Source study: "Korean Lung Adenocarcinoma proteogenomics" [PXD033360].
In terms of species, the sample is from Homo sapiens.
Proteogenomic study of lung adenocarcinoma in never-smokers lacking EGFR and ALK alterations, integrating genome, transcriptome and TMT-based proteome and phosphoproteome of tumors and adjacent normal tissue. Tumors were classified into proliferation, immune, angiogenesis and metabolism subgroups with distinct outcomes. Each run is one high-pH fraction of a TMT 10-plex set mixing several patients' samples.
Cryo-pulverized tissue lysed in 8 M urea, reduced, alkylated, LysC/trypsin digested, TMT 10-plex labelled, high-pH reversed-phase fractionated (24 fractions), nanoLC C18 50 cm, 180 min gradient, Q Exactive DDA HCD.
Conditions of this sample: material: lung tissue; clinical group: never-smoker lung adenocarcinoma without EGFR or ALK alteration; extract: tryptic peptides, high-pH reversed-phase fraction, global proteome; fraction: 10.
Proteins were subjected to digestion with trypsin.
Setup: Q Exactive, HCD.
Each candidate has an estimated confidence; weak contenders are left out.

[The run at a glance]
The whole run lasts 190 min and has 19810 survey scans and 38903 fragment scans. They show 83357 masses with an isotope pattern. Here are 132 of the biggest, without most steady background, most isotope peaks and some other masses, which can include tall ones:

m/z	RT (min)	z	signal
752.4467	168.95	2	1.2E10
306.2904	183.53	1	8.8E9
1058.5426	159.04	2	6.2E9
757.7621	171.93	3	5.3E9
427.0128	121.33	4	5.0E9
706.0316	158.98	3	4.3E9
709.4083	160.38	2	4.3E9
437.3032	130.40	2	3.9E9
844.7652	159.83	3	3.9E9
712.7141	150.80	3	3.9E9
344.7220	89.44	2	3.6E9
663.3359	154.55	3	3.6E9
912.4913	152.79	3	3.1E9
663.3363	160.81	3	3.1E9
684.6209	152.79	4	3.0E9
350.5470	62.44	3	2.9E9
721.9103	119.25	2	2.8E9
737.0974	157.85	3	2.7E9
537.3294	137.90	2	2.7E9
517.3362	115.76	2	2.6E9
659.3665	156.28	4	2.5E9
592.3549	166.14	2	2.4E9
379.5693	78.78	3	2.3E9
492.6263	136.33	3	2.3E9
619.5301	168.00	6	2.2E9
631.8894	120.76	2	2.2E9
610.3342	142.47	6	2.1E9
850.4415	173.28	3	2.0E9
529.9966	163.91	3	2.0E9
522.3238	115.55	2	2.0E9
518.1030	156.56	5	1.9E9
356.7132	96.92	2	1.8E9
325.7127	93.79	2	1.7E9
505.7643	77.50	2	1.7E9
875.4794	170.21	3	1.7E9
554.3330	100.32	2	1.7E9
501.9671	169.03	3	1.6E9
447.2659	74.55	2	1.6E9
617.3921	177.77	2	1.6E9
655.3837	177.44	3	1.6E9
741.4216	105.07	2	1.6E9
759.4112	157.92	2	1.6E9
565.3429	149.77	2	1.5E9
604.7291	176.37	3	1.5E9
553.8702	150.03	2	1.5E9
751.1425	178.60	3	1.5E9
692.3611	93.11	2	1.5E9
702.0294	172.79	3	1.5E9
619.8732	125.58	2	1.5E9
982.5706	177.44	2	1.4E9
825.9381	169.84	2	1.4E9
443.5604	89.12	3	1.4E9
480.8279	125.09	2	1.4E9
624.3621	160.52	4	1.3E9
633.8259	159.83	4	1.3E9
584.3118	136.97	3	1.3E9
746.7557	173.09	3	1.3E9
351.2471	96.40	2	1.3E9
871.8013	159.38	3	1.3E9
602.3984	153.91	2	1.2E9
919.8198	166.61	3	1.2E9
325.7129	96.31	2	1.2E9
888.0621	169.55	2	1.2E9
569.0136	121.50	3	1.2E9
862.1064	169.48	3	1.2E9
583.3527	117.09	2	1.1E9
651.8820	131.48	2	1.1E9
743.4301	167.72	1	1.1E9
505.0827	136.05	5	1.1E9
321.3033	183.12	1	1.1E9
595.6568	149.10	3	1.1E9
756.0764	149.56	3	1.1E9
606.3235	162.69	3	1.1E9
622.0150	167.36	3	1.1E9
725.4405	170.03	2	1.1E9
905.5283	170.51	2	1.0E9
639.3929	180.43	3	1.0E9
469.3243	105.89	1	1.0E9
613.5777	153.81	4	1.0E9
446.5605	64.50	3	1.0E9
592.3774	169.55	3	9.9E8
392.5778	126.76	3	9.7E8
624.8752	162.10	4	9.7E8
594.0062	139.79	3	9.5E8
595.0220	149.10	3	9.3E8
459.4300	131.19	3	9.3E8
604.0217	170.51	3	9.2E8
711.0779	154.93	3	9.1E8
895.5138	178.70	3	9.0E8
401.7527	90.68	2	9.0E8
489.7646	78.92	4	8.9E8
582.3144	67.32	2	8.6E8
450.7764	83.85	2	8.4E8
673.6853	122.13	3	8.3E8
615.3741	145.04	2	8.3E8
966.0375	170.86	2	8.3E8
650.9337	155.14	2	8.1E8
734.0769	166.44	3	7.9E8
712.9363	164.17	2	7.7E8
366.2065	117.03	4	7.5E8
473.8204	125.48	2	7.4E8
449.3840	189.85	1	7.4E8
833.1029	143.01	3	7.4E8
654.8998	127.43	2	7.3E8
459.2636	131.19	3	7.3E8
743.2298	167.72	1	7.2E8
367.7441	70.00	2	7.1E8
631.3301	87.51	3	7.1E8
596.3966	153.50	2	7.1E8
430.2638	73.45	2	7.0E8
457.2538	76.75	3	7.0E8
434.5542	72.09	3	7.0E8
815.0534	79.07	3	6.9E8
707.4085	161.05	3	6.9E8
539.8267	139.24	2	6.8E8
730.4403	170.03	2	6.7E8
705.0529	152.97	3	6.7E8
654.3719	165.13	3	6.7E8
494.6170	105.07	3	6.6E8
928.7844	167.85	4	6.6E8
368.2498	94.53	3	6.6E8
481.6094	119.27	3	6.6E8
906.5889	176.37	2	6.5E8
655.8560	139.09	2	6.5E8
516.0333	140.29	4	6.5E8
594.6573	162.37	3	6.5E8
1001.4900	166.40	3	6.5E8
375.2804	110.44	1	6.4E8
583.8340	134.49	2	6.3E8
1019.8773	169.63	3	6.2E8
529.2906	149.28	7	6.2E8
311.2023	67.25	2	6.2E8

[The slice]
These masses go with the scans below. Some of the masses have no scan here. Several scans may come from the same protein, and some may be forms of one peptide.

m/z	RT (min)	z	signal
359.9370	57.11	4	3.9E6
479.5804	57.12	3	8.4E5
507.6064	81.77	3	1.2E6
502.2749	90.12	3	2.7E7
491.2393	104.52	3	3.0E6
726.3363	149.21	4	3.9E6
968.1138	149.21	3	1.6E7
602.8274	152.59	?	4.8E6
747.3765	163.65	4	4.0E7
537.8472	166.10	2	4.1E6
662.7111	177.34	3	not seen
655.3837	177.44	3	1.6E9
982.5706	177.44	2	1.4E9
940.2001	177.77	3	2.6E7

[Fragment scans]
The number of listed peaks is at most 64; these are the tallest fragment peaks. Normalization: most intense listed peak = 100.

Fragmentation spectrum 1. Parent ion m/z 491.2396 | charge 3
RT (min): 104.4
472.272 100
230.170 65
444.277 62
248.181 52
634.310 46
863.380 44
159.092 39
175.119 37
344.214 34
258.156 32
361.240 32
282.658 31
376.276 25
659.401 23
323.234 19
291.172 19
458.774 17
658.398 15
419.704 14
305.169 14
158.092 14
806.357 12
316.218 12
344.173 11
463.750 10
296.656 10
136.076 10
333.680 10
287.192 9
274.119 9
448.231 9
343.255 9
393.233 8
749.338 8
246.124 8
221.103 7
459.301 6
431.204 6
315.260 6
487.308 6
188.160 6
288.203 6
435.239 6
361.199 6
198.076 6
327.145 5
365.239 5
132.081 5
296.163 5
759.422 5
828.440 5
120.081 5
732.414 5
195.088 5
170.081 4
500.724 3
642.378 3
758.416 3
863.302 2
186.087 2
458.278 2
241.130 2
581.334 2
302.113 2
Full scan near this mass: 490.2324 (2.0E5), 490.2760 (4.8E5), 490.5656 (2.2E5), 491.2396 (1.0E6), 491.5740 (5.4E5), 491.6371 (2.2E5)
Explained peaks:
mz,ion
158.09,y(1)-NH3
159.09,imm(W)
175.12,y(1)
186.09,int GQ
195.09,int HG
230.17,intact tag
246.12,int WS-CO
274.12,int WS
287.19,b(1)
296.16,b(4)-H2O 2+
296.66,b(4)-NH3 2+
302.11,int DW
305.17,b(4) 2+
316.22,a(2)
333.68,b(5) 2+
344.17,y(2)-NH3
344.21,b(2)
361.20,y(2)
419.70,b(7) 2+
431.20,y(3)-NH3
444.28,a(3)
448.23,y(3)
472.27,b(3)
500.72,y(8) 2+
634.31,y(4)
749.34,y(5)
806.36,y(6)
863.38,y(7)
Candidates, best first: {"(+229.16)-GGQHGGDWSWR": "very strong, 99%"}
Protein: Mannosyl-oligosaccharide glucosidase (MOGS, Q13724)

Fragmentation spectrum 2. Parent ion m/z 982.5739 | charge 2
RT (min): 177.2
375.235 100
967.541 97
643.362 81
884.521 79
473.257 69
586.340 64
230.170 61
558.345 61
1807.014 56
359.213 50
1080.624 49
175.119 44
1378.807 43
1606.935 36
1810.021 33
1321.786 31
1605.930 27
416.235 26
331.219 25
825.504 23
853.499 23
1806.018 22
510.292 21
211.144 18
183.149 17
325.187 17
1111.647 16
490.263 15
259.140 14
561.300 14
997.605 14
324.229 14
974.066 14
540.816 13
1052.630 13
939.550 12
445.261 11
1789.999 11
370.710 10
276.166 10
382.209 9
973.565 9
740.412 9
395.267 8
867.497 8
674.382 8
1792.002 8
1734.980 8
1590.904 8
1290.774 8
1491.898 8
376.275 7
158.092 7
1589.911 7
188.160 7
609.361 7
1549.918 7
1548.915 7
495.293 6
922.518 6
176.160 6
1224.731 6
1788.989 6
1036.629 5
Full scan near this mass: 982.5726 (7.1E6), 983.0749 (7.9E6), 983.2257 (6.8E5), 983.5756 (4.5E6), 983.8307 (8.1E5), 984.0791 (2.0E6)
Explained peaks:
mz,ion
158.09,y(1)-NH3
175.12,y(1)
183.15,int PL-CO
211.14,int PL
230.17,intact tag
259.14,y(2)-NH3
276.17,y(2)
324.23,int IPL
325.19,int PLN
331.22,a(1)
359.21,b(1)
375.24,y(3)
382.21,int GPLN
395.27,int PLLA
416.24,b(2)
445.26,a(3)
473.26,b(3)
490.26,y(4)
510.29,int PLLAD
558.35,a(4)
561.30,y(5)
586.34,b(4)
609.36,int PLLADV
643.36,b(5)
674.38,y(6)
740.41,b(6)
825.50,a(7)
853.50,b(7)
867.50,y(8)-NH3
884.52,y(8)
939.55,a(8)
967.54,b(8)
973.57,precursor-H2O 2+
974.07,precursor-NH3 2+
997.61,y(9)
1052.63,a(9)
1080.62,b(9)
1111.65,y(10)
1224.73,y(11)
1290.77,b(11)
1321.79,y(12)
1378.81,y(13)
1491.90,y(14)
1548.92,y(15)
1549.92,y(15) isotope
1589.91,b(14)
1590.90,b(14) isotope
1605.93,y(16)
1606.94,y(16) isotope
Candidates, best first: {"(+229.16)-EGGLGPLNIPLLADVTR": "very strong, 99%"}
Protein: Peroxiredoxin-2 (PRDX2, P32119)

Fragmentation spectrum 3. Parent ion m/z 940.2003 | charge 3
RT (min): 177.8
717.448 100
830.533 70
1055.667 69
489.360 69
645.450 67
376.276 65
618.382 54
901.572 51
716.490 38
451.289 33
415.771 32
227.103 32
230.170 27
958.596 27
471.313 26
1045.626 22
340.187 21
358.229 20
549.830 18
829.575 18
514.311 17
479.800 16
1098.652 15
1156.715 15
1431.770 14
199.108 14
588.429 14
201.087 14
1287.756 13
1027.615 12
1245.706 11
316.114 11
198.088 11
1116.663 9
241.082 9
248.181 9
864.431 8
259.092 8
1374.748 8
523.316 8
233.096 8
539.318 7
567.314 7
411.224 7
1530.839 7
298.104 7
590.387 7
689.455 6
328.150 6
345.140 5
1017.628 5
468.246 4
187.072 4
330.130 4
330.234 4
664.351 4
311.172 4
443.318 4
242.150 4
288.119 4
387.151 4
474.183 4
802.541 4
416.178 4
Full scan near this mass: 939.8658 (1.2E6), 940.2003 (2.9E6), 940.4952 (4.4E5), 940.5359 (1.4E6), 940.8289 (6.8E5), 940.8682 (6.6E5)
Explained peaks: none
Candidates, best first: unknown

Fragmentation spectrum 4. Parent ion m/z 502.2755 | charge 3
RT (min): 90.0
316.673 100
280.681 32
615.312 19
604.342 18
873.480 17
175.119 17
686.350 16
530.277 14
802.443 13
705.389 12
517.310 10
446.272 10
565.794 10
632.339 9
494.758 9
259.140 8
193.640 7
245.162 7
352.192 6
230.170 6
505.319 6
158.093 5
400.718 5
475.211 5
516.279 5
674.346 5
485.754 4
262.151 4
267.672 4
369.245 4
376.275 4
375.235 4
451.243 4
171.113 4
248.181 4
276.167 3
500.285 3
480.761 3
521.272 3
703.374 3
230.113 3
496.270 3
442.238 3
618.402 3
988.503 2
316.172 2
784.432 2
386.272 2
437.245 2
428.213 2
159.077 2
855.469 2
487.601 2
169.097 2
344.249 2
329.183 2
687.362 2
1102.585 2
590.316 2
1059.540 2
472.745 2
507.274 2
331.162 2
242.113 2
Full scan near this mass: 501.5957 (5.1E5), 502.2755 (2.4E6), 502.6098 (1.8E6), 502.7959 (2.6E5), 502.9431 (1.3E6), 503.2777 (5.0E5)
Explained peaks:
mz,ion
158.09,y(1)-NH3
159.08,int SA
169.10,int AP
171.11,int AV
175.12,y(1)
193.64,b(1) 2+
230.11,int SAA
230.17,intact tag
259.14,y(2)-NH3
276.17,y(2)
316.67,b(3) 2+
329.18,int SAAV
331.16,int TSAA
352.19,b(4) 2+
375.24,y(3)
386.27,b(1)
400.72,b(5) 2+
428.21,int PTSAA
437.25,y(9) 2+
442.24,b(6)-H2O 2+
446.27,y(4)
451.24,b(6) 2+
485.75,b(7)-H2O 2+
494.76,b(7) 2+
496.27,precursor-H2O 3+
500.29,b(2)-NH3
517.31,b(2)
521.27,b(8)-H2O 2+
530.28,b(8) 2+
565.79,b(9) 2+
604.34,y(6)
615.31,b(3)-NH3
632.34,b(3)
686.35,b(4)-NH3
703.37,b(4)
705.39,y(7)
784.43,y(8)-H2O
802.44,y(8)
855.47,y(9)-H2O
873.48,y(9)
988.50,b(7)
1059.54,b(8)
Candidates, best first: {"(+229.16)-RMDAPTSAAVTR": "very strong, 99%"}
Protein: Aldo-keto reductase family 7 member A3 (AKR7A3, O95154) (or a close relative)

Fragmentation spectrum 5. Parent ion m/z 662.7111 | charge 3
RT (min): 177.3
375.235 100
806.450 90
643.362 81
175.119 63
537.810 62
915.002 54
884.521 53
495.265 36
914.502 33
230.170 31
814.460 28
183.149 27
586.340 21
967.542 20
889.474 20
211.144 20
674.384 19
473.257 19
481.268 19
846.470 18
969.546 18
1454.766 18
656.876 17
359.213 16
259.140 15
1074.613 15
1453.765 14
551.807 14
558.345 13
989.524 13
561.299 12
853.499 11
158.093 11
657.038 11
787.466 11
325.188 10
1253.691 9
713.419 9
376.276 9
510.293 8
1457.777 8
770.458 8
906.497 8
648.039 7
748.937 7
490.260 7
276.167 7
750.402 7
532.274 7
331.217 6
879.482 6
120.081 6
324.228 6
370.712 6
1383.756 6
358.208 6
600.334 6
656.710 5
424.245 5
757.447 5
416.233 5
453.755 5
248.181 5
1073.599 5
Explained peaks: none
Candidates, best first: not identified

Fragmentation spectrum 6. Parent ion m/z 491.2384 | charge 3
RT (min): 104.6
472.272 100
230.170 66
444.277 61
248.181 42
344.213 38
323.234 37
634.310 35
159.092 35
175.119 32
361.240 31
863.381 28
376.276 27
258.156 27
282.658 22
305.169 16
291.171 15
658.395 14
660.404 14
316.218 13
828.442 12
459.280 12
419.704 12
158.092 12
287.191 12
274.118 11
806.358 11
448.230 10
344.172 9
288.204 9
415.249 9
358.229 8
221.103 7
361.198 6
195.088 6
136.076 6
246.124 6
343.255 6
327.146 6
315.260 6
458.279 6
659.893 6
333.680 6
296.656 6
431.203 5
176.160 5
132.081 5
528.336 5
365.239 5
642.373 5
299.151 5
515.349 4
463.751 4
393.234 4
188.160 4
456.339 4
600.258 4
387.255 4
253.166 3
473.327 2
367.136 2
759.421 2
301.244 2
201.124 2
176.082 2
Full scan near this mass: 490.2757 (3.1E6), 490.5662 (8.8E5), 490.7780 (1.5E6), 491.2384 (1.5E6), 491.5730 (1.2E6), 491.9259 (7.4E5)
Same precursor as scan 1 and at about the same time. The peaks in common include that scan's b(5) 2+, b(7) 2+, y(1), y(2), y(3), y(4), y(6) and y(7).
Explained peaks:
mz,ion
158.09,y(1)-NH3
159.09,imm(W)
175.12,y(1)
195.09,int HG
230.17,intact tag
246.12,int WS-CO
274.12,int WS
287.19,b(1)
296.66,b(4)-NH3 2+
305.17,b(4) 2+
316.22,a(2)
333.68,b(5) 2+
344.17,y(2)-NH3
344.21,b(2)
361.20,y(2)
367.14,int HGGD
419.70,b(7) 2+
431.20,y(3)-NH3
444.28,a(3)
448.23,y(3)
472.27,b(3)
634.31,y(4)
806.36,y(6)
863.38,y(7)
Candidates, best first: {"(+229.16)-GGQHGGDWSWR": "very strong, 99%"}
Protein: Mannosyl-oligosaccharide glucosidase (MOGS, Q13724)

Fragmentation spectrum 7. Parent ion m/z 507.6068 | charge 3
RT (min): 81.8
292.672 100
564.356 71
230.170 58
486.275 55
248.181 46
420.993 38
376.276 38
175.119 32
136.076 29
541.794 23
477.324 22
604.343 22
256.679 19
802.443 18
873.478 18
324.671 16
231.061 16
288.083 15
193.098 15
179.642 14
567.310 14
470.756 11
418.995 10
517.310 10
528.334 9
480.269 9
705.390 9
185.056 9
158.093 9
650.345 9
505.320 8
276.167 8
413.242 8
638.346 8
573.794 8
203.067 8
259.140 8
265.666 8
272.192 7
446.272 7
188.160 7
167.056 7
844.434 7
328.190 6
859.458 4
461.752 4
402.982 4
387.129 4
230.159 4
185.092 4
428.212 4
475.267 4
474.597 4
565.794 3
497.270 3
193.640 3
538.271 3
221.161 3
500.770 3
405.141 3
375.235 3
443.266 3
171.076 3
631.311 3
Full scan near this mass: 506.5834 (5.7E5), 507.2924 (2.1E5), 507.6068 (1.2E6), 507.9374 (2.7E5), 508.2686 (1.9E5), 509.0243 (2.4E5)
Relative to scan 4, the neutral mass is about 15.99 Da heavier. Recurring here: that scan's y(1), y(2), y(3), y(4), y(6), y(7), y(8) and y(9). Moved by the same mass, divided by the ion's charge: scan 4's b(3) 2+ to 324.67, b(8) 2+ to 538.27, b(9) 2+ to 573.79.
Explained peaks:
mz,ion
158.09,y(1)-NH3
175.12,y(1)
193.64,b(1) 2+
230.17,intact tag
259.14,y(2)-NH3
276.17,y(2)
324.67,b(3) 2+
375.24,y(3)
446.27,y(4)
486.28,precursor-CH4SO 3+
517.31,y(5)
538.27,b(8) 2+
573.79,b(9) 2+
604.34,y(6)
631.31,b(3)-NH3
705.39,y(7)
802.44,y(8)
873.48,y(9)
Candidates, best first: {"(+229.16)-RM(+15.99)DAPTSAAVTR": "very strong, 99%"}
Protein: Aldo-keto reductase family 7 member A3 (AKR7A3, O95154) (or a close relative)

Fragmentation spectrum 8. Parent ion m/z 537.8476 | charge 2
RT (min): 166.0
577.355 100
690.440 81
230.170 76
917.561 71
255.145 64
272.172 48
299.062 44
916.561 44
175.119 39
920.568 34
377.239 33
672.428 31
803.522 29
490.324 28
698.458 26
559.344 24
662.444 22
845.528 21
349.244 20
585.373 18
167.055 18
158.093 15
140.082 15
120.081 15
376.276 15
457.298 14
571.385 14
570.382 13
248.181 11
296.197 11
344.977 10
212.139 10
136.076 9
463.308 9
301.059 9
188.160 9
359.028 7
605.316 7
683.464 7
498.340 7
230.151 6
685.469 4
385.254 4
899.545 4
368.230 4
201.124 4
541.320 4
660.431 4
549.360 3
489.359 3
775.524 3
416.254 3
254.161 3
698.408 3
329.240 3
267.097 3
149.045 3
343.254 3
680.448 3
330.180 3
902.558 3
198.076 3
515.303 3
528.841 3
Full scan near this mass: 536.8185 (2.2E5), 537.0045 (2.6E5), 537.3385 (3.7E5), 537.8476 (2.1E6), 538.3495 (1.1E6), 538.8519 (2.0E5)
Explained peaks:
mz,ion
120.08,imm(F)
158.09,y(1)-NH3
175.12,y(1)
201.12,int LS
230.17,intact tag
254.16,y(2)-H2O
255.15,y(2)-NH3
272.17,y(2)
349.24,a(1)
368.23,y(3)-NH3
377.24,b(1)
385.25,y(3)
490.32,b(2)
498.34,y(4)
528.84,precursor-H2O 2+
549.36,a(3)
559.34,b(3)-H2O
577.36,b(3)
585.37,y(5)
662.44,a(4)
672.43,b(4)-H2O
680.45,y(6)-H2O
690.44,b(4)
698.46,y(6)
775.52,a(5)
803.52,b(5)
Candidates, best first: {"(+229.16)-FLSLIPR": "very strong, 99%"}
Protein: FHF complex subunit HOOK-interacting protein 1B (FHIP1B, Q8N612)

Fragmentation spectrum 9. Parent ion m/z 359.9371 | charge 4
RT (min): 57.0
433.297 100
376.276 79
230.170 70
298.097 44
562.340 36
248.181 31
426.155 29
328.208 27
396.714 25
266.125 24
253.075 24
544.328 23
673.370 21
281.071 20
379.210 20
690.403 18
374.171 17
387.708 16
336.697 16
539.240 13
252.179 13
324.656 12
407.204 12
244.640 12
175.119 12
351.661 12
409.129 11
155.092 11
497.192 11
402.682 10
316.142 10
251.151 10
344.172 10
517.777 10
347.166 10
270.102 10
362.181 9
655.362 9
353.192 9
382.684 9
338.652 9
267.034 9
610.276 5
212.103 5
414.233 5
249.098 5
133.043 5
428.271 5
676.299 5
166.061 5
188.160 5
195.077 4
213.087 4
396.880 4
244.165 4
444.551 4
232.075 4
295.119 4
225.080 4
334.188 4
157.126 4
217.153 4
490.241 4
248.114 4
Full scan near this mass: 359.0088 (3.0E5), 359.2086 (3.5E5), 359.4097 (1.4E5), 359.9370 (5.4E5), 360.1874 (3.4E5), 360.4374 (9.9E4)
Explained peaks:
mz,ion
133.04,imm(C(cam))
217.15,y(2) 2+
230.17,intact tag
232.08,b(2)
249.10,b(4) 2+
336.70,y(4)-H2O 2+
374.17,b(6) 2+
376.28,y(1)
379.21,int HQL
414.23,y(5) 2+
426.16,int C(+57.02)HQ
433.30,y(2)
497.19,b(4)
539.24,int C(+57.02)HQL
544.33,y(3)-H2O
562.34,y(3)
610.28,b(5)
673.37,y(4)-NH3
690.40,y(4)
Candidates, best first: {"AC(+57.02)HQLHQEGK(+229.16)": "very strong, 99%"}
Protein: Aldo-keto reductase family 7 member A3 (AKR7A3, O95154) (or a close relative)

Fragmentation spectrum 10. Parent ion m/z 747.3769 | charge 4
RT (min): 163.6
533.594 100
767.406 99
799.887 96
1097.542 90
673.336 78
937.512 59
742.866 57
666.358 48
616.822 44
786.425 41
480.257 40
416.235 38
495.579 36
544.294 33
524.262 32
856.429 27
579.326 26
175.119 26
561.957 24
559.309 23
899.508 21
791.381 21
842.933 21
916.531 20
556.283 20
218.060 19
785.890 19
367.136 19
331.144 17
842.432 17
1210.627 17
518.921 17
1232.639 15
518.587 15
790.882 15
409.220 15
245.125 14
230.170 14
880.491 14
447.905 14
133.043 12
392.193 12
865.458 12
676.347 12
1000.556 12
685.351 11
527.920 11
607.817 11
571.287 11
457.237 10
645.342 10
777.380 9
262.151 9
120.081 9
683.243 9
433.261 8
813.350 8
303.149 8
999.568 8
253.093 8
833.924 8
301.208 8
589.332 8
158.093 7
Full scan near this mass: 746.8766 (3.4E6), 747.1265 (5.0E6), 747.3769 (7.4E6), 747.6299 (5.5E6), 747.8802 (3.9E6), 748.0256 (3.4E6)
Explained peaks:
mz,ion
120.08,imm(F)
133.04,imm(C(cam))
158.09,y(1)-NH3
175.12,y(1)
218.06,int C(+57.02)G
230.17,intact tag
245.13,y(2)-NH3
253.09,int HD
262.15,y(2)
301.21,b(1)
331.14,int IC(+57.02)G
367.14,int HDN
392.19,y(3)-NH3
409.22,y(3)
416.24,b(2)
480.26,y(4)
544.29,b(3)
579.33,y(5)
645.34,a(4)
666.36,y(6)
673.34,b(4)
742.87,precursor-NH3 4+
767.41,y(7)
786.43,b(5)
880.49,y(8)
899.51,b(6)
937.51,y(9)
1097.54,y(10)
1210.63,y(11)
1232.64,b(9)-CH4SO
Candidates, best first: {"(+229.16)-ADQELLM(+15.99)YSHDNIIC(+57.02)GITSVAFSR isolated at M+1": "strong, 85%"}
Protein: Guanine nucleotide-binding protein G(I)/G(S)/G(T) subunit beta-2 (GNB2, P62879)

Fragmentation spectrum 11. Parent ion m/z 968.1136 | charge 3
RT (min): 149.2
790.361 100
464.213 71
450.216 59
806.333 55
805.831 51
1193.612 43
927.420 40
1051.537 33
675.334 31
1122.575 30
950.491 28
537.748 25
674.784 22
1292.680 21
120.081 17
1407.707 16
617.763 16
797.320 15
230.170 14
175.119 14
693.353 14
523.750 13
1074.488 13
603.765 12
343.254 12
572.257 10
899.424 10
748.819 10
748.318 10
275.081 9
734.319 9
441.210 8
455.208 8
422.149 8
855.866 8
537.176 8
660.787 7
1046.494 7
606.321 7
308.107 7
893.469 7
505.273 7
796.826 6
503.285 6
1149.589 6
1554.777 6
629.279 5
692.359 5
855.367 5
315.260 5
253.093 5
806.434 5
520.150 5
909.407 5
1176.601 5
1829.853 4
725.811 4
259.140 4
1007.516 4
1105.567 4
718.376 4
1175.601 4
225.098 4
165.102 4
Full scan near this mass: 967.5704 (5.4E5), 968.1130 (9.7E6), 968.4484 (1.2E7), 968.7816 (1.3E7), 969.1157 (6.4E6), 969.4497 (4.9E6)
Explained peaks:
mz,ion
120.08,imm(F)
165.10,y(3)-H2O 2+
175.12,y(1)
225.10,int DH-CO
230.17,intact tag
253.09,int DH
259.14,y(2)-NH3
275.08,int C(+57.02)N
308.11,int FC(+57.02)
315.26,a(1)
343.25,b(1)
422.15,int FC(+57.02)N
455.21,b(6)-H2O 2+
464.21,b(6) 2+
503.29,b(2)
505.27,y(5)
537.18,int C(+57.02)NFD
537.75,b(7) 2+
606.32,y(6)
617.76,b(8) 2+
674.78,b(9) 2+
675.33,b(4)
693.35,y(7)
748.32,b(10) 2+
748.82,b(10) 2+ isotope
790.36,b(5)
796.83,b(11)-H2O 2+
797.32,b(11)-NH3 2+
805.83,b(11) 2+
806.33,b(11) 2+ isotope
806.43,y(8)
855.37,b(12) 2+
855.87,b(12) 2+ isotope
893.47,y(9)
899.42,a(6)
909.41,b(6)-H2O
927.42,b(6)
950.49,y(10)
1046.49,a(7)
1051.54,y(11)
1074.49,b(7)
1122.58,y(12)
1175.60,y(13)-H2O
1176.60,y(13)-H2O isotope
1193.61,y(13)
1292.68,y(14)
1407.71,y(15)
1554.78,y(16)
Candidates, best first: {"(+229.16)-LC(+57.02)GDDHFC(+57.02)NFDVAATGSLSTGTATR": "very strong, 99%"}
Protein: Sushi domain-containing protein 2 (SUSD2, Q9UGT4)

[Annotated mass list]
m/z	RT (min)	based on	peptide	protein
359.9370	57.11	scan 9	AC(+57.02)HQLHQEGK(+229.16)	AKR7A3 (or a close relative)
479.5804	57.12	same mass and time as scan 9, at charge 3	AC(+57.02)HQLHQEGK(+229.16)	AKR7A3 (or a close relative)
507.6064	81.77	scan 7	(+229.16)-RM(+15.99)DAPTSAAVTR	AKR7A3 (or a close relative)
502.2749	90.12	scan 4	(+229.16)-RMDAPTSAAVTR	AKR7A3 (or a close relative)
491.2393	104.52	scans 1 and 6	(+229.16)-GGQHGGDWSWR	MOGS
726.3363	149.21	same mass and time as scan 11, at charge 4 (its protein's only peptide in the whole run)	(+229.16)-LC(+57.02)GDDHFC(+57.02)NFDVAATGSLSTGTATR	SUSD2 (rests on one peptide)
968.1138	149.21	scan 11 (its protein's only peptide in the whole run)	(+229.16)-LC(+57.02)GDDHFC(+57.02)NFDVAATGSLSTGTATR	SUSD2 (rests on one peptide)
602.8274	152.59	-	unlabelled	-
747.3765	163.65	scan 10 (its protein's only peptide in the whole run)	(+229.16)-ADQELLM(+15.99)YSHDNIIC(+57.02)GITSVAFSR isolated at M+1	GNB2 (rests on one peptide)
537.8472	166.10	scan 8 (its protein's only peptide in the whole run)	(+229.16)-FLSLIPR	FHIP1B (rests on one peptide)
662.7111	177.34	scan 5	unlabelled	-
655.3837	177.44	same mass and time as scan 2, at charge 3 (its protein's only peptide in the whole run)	(+229.16)-EGGLGPLNIPLLADVTR	PRDX2 (rests on one peptide)
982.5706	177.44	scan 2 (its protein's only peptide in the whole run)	(+229.16)-EGGLGPLNIPLLADVTR	PRDX2 (rests on one peptide)
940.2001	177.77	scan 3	unlabelled	-

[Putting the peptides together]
- Scans 4, 7 and 9: 2 peptides of Aldo-keto reductase family 7 member A3 (AKR7A3, O95154). These scans cover residues 22-33 and 127-136 of its 331 residues. Each could also come from a close relative.